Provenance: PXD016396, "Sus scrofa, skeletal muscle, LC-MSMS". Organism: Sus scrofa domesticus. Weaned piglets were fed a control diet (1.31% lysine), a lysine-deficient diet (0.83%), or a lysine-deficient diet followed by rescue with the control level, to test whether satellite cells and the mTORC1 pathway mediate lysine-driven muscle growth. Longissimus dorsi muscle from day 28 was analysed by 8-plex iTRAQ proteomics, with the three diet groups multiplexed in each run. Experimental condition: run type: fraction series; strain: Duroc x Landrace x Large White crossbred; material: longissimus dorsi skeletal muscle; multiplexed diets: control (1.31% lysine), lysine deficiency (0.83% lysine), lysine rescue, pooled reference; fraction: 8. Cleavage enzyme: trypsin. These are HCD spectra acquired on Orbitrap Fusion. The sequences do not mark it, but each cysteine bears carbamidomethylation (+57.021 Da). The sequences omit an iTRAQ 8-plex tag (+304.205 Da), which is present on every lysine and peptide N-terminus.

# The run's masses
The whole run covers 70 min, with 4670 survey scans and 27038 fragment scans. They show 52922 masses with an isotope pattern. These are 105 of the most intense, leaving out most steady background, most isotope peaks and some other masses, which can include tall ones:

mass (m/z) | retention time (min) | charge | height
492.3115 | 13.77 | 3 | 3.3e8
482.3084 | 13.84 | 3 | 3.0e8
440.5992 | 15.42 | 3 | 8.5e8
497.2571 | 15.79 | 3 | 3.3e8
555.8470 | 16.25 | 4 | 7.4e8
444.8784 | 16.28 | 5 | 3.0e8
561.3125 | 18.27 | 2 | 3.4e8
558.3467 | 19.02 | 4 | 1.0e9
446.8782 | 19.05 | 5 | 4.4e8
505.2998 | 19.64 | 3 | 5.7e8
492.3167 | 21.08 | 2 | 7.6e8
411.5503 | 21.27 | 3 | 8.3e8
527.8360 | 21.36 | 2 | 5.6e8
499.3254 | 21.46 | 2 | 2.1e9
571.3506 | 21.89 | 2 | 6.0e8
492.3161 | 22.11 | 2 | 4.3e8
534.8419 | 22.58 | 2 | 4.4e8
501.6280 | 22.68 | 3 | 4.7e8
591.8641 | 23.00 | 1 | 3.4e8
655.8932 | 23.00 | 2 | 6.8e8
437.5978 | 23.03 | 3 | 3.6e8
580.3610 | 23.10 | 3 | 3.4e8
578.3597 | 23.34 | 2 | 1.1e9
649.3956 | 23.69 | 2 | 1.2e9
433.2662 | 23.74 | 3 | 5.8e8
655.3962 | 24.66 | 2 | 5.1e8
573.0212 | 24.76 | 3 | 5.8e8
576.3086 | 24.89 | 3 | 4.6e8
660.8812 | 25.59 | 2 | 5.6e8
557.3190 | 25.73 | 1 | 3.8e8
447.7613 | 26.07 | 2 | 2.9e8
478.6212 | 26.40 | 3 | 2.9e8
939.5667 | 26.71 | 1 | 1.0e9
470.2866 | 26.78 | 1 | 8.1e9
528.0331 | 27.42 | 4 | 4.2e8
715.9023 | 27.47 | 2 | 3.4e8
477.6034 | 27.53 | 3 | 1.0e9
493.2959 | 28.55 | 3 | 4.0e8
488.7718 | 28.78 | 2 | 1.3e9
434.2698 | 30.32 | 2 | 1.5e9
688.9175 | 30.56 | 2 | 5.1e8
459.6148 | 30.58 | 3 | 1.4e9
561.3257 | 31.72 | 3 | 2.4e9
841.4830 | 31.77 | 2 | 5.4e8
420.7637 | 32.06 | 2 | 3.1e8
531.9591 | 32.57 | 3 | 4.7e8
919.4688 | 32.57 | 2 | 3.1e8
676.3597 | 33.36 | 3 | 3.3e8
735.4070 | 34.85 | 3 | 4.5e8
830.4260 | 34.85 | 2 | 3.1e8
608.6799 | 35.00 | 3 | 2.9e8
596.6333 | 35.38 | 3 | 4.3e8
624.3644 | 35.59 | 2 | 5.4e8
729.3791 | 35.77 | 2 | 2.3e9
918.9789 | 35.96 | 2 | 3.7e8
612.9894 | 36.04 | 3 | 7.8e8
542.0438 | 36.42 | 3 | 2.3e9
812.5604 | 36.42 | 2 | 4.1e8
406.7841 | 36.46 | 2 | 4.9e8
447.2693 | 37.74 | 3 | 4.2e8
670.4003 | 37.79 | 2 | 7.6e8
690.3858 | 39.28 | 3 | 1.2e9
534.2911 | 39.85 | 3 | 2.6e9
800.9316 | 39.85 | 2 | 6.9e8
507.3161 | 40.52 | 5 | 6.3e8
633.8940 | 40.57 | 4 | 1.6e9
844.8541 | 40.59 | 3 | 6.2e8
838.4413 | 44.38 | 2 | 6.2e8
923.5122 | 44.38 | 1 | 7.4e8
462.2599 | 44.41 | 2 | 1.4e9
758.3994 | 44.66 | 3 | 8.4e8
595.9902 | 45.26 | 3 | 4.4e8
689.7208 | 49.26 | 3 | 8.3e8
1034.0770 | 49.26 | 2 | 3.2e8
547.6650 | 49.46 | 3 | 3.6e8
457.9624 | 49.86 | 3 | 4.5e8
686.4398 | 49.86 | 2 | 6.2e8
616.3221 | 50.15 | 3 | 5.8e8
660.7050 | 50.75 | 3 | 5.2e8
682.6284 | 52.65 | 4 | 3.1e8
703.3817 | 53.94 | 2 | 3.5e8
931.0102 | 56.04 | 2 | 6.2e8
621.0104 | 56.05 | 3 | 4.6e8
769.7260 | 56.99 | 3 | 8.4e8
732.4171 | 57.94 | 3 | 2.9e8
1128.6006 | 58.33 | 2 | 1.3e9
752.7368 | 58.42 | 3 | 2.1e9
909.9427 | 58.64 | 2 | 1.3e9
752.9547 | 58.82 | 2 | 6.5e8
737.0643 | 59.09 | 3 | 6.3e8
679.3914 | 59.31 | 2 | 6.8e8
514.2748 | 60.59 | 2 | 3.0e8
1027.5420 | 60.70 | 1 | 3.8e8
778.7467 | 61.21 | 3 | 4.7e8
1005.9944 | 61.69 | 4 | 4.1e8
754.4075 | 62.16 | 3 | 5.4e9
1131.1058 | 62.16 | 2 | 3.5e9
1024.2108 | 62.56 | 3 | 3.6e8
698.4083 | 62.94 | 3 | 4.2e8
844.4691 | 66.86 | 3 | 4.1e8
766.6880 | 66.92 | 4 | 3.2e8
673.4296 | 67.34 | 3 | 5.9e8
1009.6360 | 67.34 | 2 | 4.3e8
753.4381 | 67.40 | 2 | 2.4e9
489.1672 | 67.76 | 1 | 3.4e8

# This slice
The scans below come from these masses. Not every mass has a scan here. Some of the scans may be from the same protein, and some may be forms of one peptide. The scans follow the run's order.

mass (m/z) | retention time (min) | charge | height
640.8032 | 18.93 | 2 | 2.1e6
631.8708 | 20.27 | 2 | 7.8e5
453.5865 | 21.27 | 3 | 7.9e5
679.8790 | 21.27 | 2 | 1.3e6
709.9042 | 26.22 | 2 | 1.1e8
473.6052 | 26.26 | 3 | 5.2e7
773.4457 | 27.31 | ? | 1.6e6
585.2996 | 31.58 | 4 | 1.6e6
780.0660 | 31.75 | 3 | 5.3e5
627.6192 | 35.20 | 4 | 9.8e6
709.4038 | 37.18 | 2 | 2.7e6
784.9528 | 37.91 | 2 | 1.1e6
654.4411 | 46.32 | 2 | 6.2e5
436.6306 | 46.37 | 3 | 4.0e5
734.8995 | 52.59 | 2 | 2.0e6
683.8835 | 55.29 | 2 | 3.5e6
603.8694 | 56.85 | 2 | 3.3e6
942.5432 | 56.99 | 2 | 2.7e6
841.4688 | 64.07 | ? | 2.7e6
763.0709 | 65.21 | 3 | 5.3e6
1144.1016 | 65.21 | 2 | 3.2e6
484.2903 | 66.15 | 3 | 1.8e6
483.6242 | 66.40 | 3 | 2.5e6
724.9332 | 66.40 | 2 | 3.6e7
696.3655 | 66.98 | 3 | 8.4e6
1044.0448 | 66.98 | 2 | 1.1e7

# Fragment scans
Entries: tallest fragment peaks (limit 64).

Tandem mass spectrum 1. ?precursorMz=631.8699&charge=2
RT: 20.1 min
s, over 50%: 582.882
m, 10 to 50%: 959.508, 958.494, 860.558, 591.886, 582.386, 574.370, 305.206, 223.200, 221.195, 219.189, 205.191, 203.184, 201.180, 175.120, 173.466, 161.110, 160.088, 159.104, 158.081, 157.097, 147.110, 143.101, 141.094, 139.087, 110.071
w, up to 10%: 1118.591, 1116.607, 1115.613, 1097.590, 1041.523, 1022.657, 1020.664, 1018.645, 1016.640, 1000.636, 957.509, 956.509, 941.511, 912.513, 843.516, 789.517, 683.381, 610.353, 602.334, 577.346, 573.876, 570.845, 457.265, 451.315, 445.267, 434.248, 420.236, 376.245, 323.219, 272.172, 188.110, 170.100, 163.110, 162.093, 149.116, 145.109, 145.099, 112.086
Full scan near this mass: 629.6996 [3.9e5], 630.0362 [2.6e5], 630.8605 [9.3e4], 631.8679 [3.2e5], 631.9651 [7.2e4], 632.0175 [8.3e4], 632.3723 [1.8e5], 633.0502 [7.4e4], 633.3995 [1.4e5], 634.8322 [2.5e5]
Sequence: none found

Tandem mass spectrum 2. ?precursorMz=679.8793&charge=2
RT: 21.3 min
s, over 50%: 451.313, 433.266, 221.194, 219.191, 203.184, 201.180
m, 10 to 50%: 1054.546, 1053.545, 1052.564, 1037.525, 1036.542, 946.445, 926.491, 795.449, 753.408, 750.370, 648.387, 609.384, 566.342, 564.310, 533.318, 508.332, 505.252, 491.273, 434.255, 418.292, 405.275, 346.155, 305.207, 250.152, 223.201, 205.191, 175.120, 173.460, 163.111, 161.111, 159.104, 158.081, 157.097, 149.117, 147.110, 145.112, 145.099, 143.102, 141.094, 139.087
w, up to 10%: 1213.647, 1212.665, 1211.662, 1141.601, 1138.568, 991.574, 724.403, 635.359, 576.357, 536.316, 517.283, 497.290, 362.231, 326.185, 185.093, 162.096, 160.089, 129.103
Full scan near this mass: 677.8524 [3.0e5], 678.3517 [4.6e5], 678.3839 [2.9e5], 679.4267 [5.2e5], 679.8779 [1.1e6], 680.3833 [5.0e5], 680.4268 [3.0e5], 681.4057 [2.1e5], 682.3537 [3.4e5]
Sequence: QMADTGK
Confidence: secure, 99%
Other contenders: n/a
Peaks accounted for: 451.313 y1, 433.266 b1, 750.370 b4, 609.384 y3, 564.310 b2, 926.491 y6, 508.332 y2, 795.449 y5, 405.275 a1, 635.359 b3, 724.403 y4, 536.316 a2

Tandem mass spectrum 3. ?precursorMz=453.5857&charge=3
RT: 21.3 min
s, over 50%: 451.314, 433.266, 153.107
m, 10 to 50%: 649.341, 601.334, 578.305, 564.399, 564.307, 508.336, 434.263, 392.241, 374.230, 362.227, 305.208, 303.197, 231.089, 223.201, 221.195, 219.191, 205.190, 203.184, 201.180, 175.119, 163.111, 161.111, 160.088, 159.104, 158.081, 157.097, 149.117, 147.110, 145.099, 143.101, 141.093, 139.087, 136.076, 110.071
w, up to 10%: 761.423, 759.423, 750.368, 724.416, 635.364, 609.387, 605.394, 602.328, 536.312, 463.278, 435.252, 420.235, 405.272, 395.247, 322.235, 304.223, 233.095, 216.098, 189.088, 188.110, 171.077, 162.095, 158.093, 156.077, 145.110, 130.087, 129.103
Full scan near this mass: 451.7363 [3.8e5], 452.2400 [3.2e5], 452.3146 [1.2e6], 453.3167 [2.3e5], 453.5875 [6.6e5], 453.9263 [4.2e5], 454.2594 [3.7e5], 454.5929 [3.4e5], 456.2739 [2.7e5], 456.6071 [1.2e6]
Same neutral mass as scan 2, in a different charge state and at about the same time. Shared peaks include scan 2's b1, b2, b4, y1, y2, y3 and y4.
Sequence: QMADTGK
Confidence: secure, 99%
Other contenders: n/a
Peaks accounted for: 433.266 b1, 451.314 y1, 508.336 y2, 305.208 whole tag, 564.307 b2, 405.272 a1, 536.312 a2, 750.368 b4, 609.387 y3, 724.416 y4

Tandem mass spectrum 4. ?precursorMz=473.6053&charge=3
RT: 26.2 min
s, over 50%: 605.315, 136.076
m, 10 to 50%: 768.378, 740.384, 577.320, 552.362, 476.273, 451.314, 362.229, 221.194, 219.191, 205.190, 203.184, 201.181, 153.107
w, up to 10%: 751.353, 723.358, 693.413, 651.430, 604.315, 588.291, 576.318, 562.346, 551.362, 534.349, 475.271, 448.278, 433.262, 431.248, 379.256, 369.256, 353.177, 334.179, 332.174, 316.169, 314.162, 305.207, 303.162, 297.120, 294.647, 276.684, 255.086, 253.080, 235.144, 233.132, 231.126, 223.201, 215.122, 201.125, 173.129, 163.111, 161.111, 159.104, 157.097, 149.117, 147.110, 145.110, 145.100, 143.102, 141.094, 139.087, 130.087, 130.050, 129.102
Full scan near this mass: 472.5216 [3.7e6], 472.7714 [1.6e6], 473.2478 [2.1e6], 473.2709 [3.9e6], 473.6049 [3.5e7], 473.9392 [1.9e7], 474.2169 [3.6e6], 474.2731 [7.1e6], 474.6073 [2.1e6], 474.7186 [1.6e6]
Sequence: GQDYLSK
Confidence: favoured, 70%
Other contenders: n/a
Peaks accounted for: 136.076 imm(Y), 605.315 b3, 451.314 y1, 577.320 a3, 768.378 b4, 362.229 b1, 740.384 a4, 651.430 y3, 588.291 b3-NH3, 751.353 b4-NH3

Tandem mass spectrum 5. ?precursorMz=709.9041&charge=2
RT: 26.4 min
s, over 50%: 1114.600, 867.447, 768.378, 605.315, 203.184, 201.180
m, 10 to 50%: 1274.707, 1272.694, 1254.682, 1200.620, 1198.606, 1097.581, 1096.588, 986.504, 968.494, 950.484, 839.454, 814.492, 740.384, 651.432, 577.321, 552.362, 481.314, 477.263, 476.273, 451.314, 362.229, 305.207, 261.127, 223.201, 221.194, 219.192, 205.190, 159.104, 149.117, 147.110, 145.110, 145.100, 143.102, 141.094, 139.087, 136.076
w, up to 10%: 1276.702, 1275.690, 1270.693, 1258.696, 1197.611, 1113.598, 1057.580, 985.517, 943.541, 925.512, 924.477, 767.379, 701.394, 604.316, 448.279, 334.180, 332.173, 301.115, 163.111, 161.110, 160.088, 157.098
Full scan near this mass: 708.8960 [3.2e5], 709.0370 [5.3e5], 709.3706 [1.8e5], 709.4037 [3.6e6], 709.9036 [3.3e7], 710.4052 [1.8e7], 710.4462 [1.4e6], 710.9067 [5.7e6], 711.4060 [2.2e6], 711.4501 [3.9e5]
Sequence: GQDYLSK
Confidence: favoured, 70%
Other contenders: n/a
Peaks accounted for: 768.378 b4, 605.315 b3, 362.229 b1, 451.314 y1, 740.384 a4, 577.321 a3, 651.432 y3, 968.494 b6, 950.484 b6-H2O, 814.492 y4, 136.076 imm(Y), 701.394 p-NH3++, 1057.580 y6

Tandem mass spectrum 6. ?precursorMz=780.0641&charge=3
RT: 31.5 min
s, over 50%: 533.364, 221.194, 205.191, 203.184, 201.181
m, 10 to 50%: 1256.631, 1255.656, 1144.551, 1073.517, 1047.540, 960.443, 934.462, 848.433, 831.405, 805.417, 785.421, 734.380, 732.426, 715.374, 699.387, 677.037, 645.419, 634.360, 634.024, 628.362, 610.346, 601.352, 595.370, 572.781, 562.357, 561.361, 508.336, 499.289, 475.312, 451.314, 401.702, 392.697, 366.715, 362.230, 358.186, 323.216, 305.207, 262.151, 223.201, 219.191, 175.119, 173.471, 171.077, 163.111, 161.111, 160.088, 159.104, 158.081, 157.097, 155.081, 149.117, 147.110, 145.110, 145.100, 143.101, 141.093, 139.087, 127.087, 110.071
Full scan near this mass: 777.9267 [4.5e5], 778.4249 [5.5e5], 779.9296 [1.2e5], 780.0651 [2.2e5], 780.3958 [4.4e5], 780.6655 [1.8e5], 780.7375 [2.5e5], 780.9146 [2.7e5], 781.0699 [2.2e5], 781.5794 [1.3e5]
Sequence: GHTDSVQDISFDHSGK
Confidence: secure, 99%
Other contenders: n/a
Peaks accounted for: 451.314 y1, 110.071 imm(H), 362.230 b1, 508.336 y2, 572.781 b8++, 595.370 y3, 732.426 y4, 366.715 y4++, 392.697 b5-H2O++, 1144.551 b8, 499.289 b2, 358.186 b4++, 715.374 b4, 401.702 b5++

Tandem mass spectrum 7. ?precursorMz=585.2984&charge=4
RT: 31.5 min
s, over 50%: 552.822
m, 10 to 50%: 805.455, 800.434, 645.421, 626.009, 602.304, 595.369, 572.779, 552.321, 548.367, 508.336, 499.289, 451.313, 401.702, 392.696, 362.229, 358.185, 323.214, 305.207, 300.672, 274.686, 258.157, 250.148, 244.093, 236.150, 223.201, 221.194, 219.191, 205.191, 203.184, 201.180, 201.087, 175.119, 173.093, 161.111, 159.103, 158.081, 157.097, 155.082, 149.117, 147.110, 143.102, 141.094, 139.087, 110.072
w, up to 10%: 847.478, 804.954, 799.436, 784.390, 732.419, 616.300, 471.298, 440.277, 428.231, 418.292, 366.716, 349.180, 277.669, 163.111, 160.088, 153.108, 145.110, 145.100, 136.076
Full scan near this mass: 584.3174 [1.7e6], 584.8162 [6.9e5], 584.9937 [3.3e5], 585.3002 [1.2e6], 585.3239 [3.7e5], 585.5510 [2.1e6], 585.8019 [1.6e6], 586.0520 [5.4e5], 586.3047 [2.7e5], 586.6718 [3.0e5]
Same neutral mass as scan 6, in a different charge state and at about the same time. Shared peaks include that scan's b4++, b5++, b8++, y1, y2, y3, y4 and y4++.
Sequence: GHTDSVQDISFDHSGK
Confidence: secure, 99%
Other contenders: n/a
Peaks accounted for: 451.313 y1, 362.229 b1, 110.072 imm(H), 358.185 b4++, 392.696 b5-H2O++, 595.369 y3, 401.702 b5++, 508.336 y2, 250.148 b2++, 572.779 b8++, 300.672 b3++, 499.289 b2, 349.180 b4-H2O++, 732.419 y4, 366.716 y4++, 784.390 b5-H2O, 471.298 a2

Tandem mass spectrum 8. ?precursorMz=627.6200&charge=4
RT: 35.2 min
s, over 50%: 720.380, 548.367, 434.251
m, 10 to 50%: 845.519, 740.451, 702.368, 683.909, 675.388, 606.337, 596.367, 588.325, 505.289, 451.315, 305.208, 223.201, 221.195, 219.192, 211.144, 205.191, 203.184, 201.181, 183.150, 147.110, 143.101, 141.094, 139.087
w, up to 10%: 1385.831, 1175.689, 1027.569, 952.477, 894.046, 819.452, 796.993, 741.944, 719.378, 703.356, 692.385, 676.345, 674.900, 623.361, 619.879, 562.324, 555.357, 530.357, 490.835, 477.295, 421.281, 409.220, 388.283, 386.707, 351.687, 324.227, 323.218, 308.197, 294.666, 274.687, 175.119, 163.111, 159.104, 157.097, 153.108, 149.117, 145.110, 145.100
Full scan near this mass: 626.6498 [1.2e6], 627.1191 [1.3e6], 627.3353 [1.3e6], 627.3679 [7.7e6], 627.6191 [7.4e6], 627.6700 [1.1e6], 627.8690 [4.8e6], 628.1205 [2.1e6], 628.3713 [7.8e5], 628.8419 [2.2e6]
Sequence: no peptide assigned

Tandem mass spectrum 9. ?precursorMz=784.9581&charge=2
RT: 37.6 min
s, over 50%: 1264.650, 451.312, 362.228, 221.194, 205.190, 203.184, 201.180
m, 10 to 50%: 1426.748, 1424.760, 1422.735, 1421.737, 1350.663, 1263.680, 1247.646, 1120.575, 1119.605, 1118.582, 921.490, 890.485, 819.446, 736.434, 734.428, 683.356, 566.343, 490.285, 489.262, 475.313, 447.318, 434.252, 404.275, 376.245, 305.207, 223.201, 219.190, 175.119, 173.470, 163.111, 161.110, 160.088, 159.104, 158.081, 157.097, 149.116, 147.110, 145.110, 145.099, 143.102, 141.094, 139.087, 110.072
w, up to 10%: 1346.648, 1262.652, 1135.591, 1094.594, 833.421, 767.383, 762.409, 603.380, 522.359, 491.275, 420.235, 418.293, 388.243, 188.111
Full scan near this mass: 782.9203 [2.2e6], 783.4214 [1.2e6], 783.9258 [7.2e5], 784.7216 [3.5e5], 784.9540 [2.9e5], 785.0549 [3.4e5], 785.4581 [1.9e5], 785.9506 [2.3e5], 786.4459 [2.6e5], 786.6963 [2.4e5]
Sequence: GITQDALDK
Confidence: secure, 99%
Other contenders: n/a
Peaks accounted for: 451.312 y1, 362.228 b1, 305.207 whole tag, 819.446 b5, 447.318 a2, 475.313 b2, 1118.582 b8, 890.485 b6, 566.343 y2, 1094.594 y7

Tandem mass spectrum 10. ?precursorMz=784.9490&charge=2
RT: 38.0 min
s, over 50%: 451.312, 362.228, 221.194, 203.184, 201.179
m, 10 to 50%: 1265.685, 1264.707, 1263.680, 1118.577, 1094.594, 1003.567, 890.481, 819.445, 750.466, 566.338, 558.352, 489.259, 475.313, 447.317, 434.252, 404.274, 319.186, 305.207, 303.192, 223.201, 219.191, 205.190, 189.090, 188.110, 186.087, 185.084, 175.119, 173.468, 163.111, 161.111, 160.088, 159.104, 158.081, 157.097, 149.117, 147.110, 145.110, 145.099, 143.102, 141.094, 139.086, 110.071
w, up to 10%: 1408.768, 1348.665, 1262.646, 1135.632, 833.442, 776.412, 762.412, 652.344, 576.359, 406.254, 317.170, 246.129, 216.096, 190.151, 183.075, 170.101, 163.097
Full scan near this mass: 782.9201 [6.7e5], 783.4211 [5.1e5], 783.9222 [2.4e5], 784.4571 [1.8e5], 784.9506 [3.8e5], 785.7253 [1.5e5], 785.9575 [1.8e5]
Same precursor as scan 9 and at about the same time. The peaks in common include that scan's b1, b2, b5, b6, b8, y1, y2 and y7.
Sequence: GITQDALDK
Confidence: secure, 99%
Other contenders: n/a
Peaks accounted for: 451.312 y1, 362.228 b1, 305.207 whole tag, 475.313 b2, 819.445 b5, 1118.577 b8, 447.317 a2, 890.481 b6, 1003.567 b7, 566.338 y2, 750.466 y4, 558.352 b3-H2O, 1094.594 y7, 576.359 b3

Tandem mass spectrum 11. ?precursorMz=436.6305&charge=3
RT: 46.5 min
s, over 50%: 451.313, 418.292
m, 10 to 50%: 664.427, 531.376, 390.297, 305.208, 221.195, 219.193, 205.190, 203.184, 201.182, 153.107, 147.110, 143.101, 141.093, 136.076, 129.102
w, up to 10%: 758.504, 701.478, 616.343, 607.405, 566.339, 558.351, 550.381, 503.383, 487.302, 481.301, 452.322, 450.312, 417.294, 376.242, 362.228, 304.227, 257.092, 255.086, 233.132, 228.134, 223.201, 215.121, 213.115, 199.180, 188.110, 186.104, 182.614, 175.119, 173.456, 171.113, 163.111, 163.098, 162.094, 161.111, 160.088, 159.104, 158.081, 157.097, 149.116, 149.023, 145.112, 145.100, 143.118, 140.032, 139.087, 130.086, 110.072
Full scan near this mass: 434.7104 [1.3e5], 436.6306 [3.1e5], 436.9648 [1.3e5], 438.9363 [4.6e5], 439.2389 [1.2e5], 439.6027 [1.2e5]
Sequence: IILGGVK
Confidence: secure, 98%
Other contenders: n/a
Peaks accounted for: 418.292 b1, 451.313 y1, 531.376 b2, 305.208 whole tag, 390.297 a1, 664.427 y4, 503.383 a2, 228.134 int LGG, 758.504 b5, 607.405 y3, 550.381 y2, 701.478 b4

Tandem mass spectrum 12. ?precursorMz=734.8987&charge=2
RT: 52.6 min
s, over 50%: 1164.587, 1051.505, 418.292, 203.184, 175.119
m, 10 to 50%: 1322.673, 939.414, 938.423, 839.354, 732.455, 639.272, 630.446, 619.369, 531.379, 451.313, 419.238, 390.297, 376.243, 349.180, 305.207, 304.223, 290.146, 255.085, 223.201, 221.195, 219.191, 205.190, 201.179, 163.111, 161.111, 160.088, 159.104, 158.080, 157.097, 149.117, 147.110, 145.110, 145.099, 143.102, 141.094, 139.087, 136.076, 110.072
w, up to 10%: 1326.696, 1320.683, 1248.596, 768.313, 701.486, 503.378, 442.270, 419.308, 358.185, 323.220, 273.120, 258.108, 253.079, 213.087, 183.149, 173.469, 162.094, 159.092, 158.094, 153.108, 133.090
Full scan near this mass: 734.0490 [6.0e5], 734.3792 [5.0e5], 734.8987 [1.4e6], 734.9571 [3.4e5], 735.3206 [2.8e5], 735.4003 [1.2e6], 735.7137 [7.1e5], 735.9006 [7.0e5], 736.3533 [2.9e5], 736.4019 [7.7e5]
Sequence: LLVAEGYEDR
Confidence: secure, 99%
Other contenders: n/a
Peaks accounted for: 418.292 b1, 175.119 y1, 1051.505 y9, 639.272 y5, 938.423 y8, 290.146 y2, 531.379 b2, 839.354 y7, 136.076 imm(Y), 390.297 a1, 630.446 b3, 273.120 y2-NH3, 158.094 y1-NH3, 768.313 y6, 701.486 b4, 258.108 int AEG

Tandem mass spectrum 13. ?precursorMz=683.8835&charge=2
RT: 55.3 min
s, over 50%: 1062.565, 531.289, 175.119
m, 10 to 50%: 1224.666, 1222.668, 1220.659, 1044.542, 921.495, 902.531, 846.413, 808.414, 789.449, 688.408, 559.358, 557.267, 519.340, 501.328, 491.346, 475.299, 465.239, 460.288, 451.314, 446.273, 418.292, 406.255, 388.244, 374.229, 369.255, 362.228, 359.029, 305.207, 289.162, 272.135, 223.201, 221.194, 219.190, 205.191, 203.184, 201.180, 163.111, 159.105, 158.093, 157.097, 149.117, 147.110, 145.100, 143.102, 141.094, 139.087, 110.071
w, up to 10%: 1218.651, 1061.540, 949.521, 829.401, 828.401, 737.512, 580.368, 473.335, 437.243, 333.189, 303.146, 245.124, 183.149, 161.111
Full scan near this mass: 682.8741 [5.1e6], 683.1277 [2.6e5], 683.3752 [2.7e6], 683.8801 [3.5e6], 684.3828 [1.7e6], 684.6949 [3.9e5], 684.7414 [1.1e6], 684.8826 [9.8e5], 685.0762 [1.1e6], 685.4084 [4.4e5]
Sequence: CLTEILASR
Confidence: secure, 99%
Other contenders: n/a
Peaks accounted for: 175.119 y1, 808.414 b4, 559.358 y5, 902.531 y8, 465.239 b1, 789.449 y7, 158.093 y1-NH3, 921.495 b5, 446.273 y4, 688.408 y6, 245.124 y2-NH3, 333.189 y3, 437.243 a1

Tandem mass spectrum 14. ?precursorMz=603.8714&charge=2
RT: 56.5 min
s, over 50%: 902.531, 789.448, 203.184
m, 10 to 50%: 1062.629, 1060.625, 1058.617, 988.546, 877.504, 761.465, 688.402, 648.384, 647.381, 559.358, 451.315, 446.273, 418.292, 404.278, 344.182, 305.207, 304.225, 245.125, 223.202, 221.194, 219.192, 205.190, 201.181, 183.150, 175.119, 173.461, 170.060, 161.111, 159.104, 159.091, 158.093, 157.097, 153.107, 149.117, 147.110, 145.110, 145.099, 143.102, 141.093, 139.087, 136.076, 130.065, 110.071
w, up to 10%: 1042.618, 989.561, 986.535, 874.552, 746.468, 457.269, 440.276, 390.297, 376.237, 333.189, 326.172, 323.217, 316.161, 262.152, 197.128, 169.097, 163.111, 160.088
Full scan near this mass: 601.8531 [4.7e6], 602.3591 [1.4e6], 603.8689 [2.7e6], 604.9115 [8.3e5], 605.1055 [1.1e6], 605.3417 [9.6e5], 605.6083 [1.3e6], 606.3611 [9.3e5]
Relative to scan 13, the neutral mass is about 160.02 Da lighter. Recurring here: scan 13's y1, y3, y4, y5, y6 and y7. Shifted by that mass: scan 13's b4 to 648.384 (b3 here), b5 to 761.465 (b4 here).
Sequence: LTEILASR
Confidence: secure, 98%
Other contenders: n/a
Peaks accounted for: 789.448 y7, 175.119 y1, 648.384 b3, 559.358 y5, 761.465 b4, 344.182 int TEI, 688.402 y6, 446.273 y4, 245.125 y2-NH3, 158.093 y1-NH3, 316.161 y3-NH3, 333.189 y3, 326.172 int TEI-H2O, 874.552 b5, 457.269 int TEIL, 262.152 y2

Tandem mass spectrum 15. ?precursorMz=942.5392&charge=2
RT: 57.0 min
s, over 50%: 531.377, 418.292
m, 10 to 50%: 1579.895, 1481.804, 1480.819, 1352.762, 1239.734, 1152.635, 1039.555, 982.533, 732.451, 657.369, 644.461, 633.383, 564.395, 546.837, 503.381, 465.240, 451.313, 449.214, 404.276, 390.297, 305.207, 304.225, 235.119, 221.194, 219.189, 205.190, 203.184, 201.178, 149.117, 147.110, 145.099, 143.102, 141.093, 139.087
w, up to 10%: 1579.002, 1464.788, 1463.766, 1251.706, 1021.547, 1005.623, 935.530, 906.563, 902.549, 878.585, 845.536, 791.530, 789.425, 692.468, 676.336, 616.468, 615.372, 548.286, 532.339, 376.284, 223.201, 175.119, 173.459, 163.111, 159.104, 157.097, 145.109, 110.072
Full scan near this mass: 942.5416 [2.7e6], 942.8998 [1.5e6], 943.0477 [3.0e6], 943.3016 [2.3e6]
Sequence: VQTVLGPVEPSQLGR
Confidence: secure, 99%
Other contenders: n/a
Peaks accounted for: 404.276 b1, 657.369 y6, 1039.555 y10, 1152.635 y11, 1480.819 y14, 633.383 b3, 732.451 b4, 1352.762 y13, 982.533 y9, 175.119 y1, 532.339 b2, 845.536 b5, 1251.706 y12, 615.372 b3-H2O, 1021.547 y10-H2O, 376.284 a1, 1463.766 y14-NH3, 902.549 b6
Further peaks fit a co-eluting peptide: LILPHVDVQLK (2+, m/z 942.10): 531.377 b2, 644.461 b3, 791.530 y4, 1005.623 y6, 1239.734 y8

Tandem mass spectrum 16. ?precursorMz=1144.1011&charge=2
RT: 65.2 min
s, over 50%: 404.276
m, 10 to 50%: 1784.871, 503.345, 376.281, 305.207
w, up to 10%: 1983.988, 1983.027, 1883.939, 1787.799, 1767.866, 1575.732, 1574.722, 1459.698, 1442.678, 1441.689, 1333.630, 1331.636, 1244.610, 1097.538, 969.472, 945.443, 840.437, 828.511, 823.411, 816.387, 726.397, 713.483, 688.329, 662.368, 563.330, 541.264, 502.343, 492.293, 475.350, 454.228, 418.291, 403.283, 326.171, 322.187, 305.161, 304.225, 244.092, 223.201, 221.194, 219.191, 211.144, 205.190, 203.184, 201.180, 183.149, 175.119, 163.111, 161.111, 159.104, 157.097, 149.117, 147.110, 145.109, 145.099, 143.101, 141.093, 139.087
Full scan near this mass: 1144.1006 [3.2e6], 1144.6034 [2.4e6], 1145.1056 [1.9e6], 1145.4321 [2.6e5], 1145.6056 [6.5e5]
Sequence: VVPLDQSFQENYAGIFR
Confidence: secure, 99%
Other contenders: n/a
Peaks accounted for: 404.276 b1, 503.345 b2, 1784.871 y15, 376.281 a1, 1459.698 y12, 475.350 a2, 840.437 y7, 175.119 y1, 326.171 int PLD, 1442.678 y12-NH3, 492.293 y4, 1331.636 y11, 1883.939 y16, 563.330 y5, 969.472 y8, 1097.538 y9, 1244.610 y10, 726.397 y6, 828.511 b5, 183.149 int PL-CO, 1575.732 y13 13C, 305.161 y2-NH3, 454.228 int PLDQ, 1574.722 y13, 322.187 y2, 211.144 int PL, 823.411 y7-NH3, 541.264 int PLDQS, 713.483 b4, 1441.689 y12-H2O, 244.092 int DQ, 688.329 int PLDQSF

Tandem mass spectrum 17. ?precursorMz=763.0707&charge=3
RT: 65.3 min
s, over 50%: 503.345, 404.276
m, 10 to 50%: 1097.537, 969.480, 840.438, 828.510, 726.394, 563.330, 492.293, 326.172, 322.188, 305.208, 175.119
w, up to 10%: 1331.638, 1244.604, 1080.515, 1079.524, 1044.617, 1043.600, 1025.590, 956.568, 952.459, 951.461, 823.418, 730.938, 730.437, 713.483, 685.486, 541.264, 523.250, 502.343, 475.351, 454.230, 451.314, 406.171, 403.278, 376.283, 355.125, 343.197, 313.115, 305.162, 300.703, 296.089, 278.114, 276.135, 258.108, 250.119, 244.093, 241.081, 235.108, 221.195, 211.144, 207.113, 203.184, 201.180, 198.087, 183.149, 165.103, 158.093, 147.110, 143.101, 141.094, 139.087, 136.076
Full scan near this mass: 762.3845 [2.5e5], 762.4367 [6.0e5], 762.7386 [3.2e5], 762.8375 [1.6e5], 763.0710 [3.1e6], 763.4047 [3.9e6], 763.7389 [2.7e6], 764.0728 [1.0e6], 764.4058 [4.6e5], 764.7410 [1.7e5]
Same neutral mass as scan 16, in a different charge state and at about the same time. Recurring here: scan 16's y4, y5, y6, y7, y8, y9, y10 and y11.
Sequence: VVPLDQSFQENYAGIFR
Confidence: secure, 99%
Other contenders: n/a
Peaks accounted for: 503.345 b2, 404.276 b1, 969.480 y8, 840.438 y7, 1097.537 y9, 563.330 y5, 326.172 int PLD, 492.293 y4, 175.119 y1, 828.510 b5, 322.188 y2, 726.394 y6, 1080.515 y9-NH3, 183.149 int PL-CO, 713.483 b4, 305.162 y2-NH3, 475.351 a2, 211.144 int PL, 376.283 a1, 1025.590 b7-H2O, 454.230 int PLDQ, 1244.604 y10, 136.076 imm(Y), 207.113 int SF-CO, 244.093 int DQ, 1331.638 y11, 1043.600 b7, 956.568 b6, 952.459 y8-NH3, 276.135 int FQ, 541.264 int PLDQS, 258.108 int QE, 823.418 y7-NH3, 951.461 y8-H2O, 1079.524 y9-H2O, 235.108 int SF, 278.114 int NY, 158.093 y1-NH3, 250.119 int NY-CO, 406.171 int NYAG

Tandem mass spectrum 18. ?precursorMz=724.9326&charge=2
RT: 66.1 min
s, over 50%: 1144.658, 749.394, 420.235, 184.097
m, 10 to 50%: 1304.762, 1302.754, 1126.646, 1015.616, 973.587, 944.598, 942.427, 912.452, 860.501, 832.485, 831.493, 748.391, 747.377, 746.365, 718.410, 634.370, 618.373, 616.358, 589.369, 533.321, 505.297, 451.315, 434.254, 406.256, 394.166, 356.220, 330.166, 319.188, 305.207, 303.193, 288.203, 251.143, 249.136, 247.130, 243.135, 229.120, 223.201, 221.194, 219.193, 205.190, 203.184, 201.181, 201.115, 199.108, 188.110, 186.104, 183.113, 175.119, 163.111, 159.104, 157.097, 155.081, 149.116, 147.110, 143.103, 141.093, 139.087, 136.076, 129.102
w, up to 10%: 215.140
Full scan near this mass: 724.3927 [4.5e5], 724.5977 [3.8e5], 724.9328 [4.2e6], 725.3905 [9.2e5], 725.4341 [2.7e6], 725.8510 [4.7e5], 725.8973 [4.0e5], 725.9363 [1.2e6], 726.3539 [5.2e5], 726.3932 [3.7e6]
Sequence: EAILELITSR
Confidence: secure, 99%
Other contenders: n/a
Peaks accounted for: 434.254 b1, 175.119 y1, 1015.616 y9, 505.297 b2, 831.493 y7, 860.501 b5, 589.369 y5, 618.373 b3, 973.587 b6, 718.410 y6, 406.256 a1

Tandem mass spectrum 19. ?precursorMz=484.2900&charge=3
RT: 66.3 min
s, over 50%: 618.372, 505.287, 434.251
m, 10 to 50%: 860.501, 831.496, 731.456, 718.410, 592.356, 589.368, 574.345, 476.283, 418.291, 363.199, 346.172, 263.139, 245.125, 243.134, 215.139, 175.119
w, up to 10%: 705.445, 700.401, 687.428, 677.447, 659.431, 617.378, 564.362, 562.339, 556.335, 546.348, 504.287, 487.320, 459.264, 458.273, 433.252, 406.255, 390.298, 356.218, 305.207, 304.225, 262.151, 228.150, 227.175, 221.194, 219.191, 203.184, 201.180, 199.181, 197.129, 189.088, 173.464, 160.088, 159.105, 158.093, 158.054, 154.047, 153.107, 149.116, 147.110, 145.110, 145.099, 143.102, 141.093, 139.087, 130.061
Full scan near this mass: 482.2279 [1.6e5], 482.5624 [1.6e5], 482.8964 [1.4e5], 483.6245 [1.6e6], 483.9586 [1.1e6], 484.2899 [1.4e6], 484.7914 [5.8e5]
Sequence: EAILELITSR selected as M+2
Confidence: secure, 99%
Other contenders: n/a
Peaks accounted for: 505.287 b2, 434.251 b1, 618.372 b3, 589.368 y5, 476.283 y4, 363.199 y3, 718.410 y6, 243.134 int LE, 175.119 y1, 215.139 int IT, 831.496 y7, 731.456 b4, 245.125 y2-NH3, 346.172 y3-NH3, 860.501 b5, 158.093 y1-NH3, 199.181 int IL-CO, 262.151 y2, 700.401 y6-H2O, 356.218 int ILE, 189.088 int TS, 406.255 a1, 227.175 int IL, 197.129 int IT-H2O, 458.273 y4-H2O

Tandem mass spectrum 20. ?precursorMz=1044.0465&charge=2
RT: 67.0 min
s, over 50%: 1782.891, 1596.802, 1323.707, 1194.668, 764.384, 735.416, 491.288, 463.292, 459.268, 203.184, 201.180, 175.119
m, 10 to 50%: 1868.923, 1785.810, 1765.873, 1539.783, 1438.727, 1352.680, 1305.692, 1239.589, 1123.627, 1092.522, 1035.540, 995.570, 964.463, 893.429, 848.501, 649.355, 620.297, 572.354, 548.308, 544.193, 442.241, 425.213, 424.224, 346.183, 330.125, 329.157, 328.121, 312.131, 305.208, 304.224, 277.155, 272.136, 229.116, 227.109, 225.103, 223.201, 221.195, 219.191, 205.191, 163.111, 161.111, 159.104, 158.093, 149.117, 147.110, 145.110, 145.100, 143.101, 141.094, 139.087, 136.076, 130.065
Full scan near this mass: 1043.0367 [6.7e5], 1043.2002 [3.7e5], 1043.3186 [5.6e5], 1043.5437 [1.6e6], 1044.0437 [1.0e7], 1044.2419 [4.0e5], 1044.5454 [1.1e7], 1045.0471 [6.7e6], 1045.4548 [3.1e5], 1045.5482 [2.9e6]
Sequence: WGTDEAQFIYILGNR
Confidence: secure, 99%
Other contenders: n/a
Peaks accounted for: 491.288 b1, 1596.802 y14, 1323.707 y11, 175.119 y1, 463.292 a1, 459.268 y4, 735.416 y6, 1194.668 y10, 764.384 b4, 1092.522 b7, 346.183 y3, 995.570 y8, 572.354 y5, 848.501 y7, 893.429 b5, 1239.589 b8, 1123.627 y9, 964.463 b6, 548.308 b2, 442.241 y4-NH3, 136.076 imm(Y), 1438.727 y12, 329.157 y3-NH3, 272.136 y2-NH3, 1539.783 y13, 1352.680 b9, 1305.692 y11-H2O, 277.155 int IY, 158.093 y1-NH3, 424.224 int FIY, 649.355 b3, 1035.540 p-NH3++

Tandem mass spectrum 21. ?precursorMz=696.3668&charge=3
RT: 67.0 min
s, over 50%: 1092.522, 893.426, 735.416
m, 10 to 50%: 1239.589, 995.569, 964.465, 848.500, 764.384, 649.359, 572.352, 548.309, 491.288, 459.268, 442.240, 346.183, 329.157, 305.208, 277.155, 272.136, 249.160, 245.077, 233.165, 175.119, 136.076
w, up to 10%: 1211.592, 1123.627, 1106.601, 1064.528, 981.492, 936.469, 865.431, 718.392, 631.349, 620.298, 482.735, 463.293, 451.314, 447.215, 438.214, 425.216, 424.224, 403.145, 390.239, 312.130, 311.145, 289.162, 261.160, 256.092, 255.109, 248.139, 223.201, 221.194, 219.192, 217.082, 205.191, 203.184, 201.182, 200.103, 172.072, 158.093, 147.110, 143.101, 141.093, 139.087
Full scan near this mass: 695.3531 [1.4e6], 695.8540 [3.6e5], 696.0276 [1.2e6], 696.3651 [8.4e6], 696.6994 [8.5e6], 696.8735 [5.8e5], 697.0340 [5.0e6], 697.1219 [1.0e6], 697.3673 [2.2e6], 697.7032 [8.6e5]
Same neutral mass as scan 20, in a different charge state and at about the same time. Shared peaks include scan 20's y1, y3, y4, y5, y6, y7, y8 and y9.
Sequence: WGTDEAQFIYILGNR
Confidence: secure, 99%
Other contenders: n/a
Peaks accounted for: 735.416 y6, 893.426 b5, 1092.522 b7, 459.268 y4, 346.183 y3, 572.352 y5, 764.384 b4, 848.500 y7, 491.288 b1, 964.465 b6, 995.569 y8, 136.076 imm(Y), 175.119 y1, 249.160 int IY-CO, 277.155 int IY, 329.157 y3-NH3, 649.359 b3, 442.240 y4-NH3, 1239.589 b8, 233.165 int FI-CO, 245.077 int DE, 548.309 b2, 272.136 y2-NH3, 200.103 int AQ, 424.224 int FIY, 158.093 y1-NH3, 463.293 a1, 261.160 int FI, 865.431 a5, 1064.528 a7, 1123.627 y9, 718.392 y6-NH3, 289.162 y2, 936.469 a6, 390.239 int IYI, 217.082 int TD, 403.145 int GTDE, 1106.601 y9-NH3, 172.072 int GN, 631.349 b3-H2O

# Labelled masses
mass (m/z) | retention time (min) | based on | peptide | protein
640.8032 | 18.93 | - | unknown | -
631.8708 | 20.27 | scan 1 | unknown | -
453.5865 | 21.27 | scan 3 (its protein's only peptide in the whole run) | QMADTGK | Heterogeneous nuclear ribonucleoprotein U (A0A4X1T3W7) (rests on one peptide)
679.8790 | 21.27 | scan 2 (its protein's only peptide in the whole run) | QMADTGK | Heterogeneous nuclear ribonucleoprotein U (A0A4X1T3W7) (rests on one peptide)
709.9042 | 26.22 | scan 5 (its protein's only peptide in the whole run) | GQDYLSK (uncertain) | FAM83B, if the peptide is right (rests on one peptide)
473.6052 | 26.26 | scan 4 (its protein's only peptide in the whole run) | GQDYLSK (uncertain) | FAM83B, if the peptide is right (rests on one peptide)
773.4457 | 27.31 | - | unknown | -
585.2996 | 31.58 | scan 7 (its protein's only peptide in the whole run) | GHTDSVQDISFDHSGK | PAFAH1B1 (rests on one peptide)
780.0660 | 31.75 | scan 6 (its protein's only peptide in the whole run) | GHTDSVQDISFDHSGK | PAFAH1B1 (rests on one peptide)
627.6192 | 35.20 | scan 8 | unknown | -
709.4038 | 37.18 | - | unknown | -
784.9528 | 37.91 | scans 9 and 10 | GITQDALDK | N-acetyltaurine hydrolase (A0A4X1U9T2)
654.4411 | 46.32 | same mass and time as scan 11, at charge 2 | IILGGVK | UBA1
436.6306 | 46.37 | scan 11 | IILGGVK | UBA1
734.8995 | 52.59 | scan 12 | LLVAEGYEDR | N-acetyltaurine hydrolase (A0A4X1U9T2)
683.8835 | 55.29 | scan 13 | CLTEILASR | Annexin (A0A8D1I912)
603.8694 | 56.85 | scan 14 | LTEILASR | Annexin (A0A8D1I912)
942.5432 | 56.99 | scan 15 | VQTVLGPVEPSQLGR | N-acetyltaurine hydrolase (A0A4X1U9T2)
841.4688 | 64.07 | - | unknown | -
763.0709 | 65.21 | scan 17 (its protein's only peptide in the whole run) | VVPLDQSFQENYAGIFR | Calpain-2 catalytic subunit (A0A8D1V4E1) (rests on one peptide)
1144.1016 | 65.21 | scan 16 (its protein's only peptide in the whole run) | VVPLDQSFQENYAGIFR | Calpain-2 catalytic subunit (A0A8D1V4E1) (rests on one peptide)
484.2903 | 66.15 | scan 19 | EAILELITSR selected as M+2 | Annexin (A0A8D1I912)
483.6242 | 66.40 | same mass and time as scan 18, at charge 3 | EAILELITSR | Annexin (A0A8D1I912)
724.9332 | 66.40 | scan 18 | EAILELITSR | Annexin (A0A8D1I912)
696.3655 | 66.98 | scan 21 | WGTDEAQFIYILGNR | Annexin (A0A8D1I912)
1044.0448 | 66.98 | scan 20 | WGTDEAQFIYILGNR | Annexin (A0A8D1I912)

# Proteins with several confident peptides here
- Scans 9, 10, 12 and 15: 3 peptides of N-acetyltaurine hydrolase (A0A4X1U9T2). These scans cover residues 8-22, 283-292 and 328-336 of its 349 residues.
- Scans 13, 14, 18, 19, 20 and 21: 4 peptides of Annexin (A0A8D1I912). These scans cover residues 41-50, 114-122 and 192-206 of its 702 residues.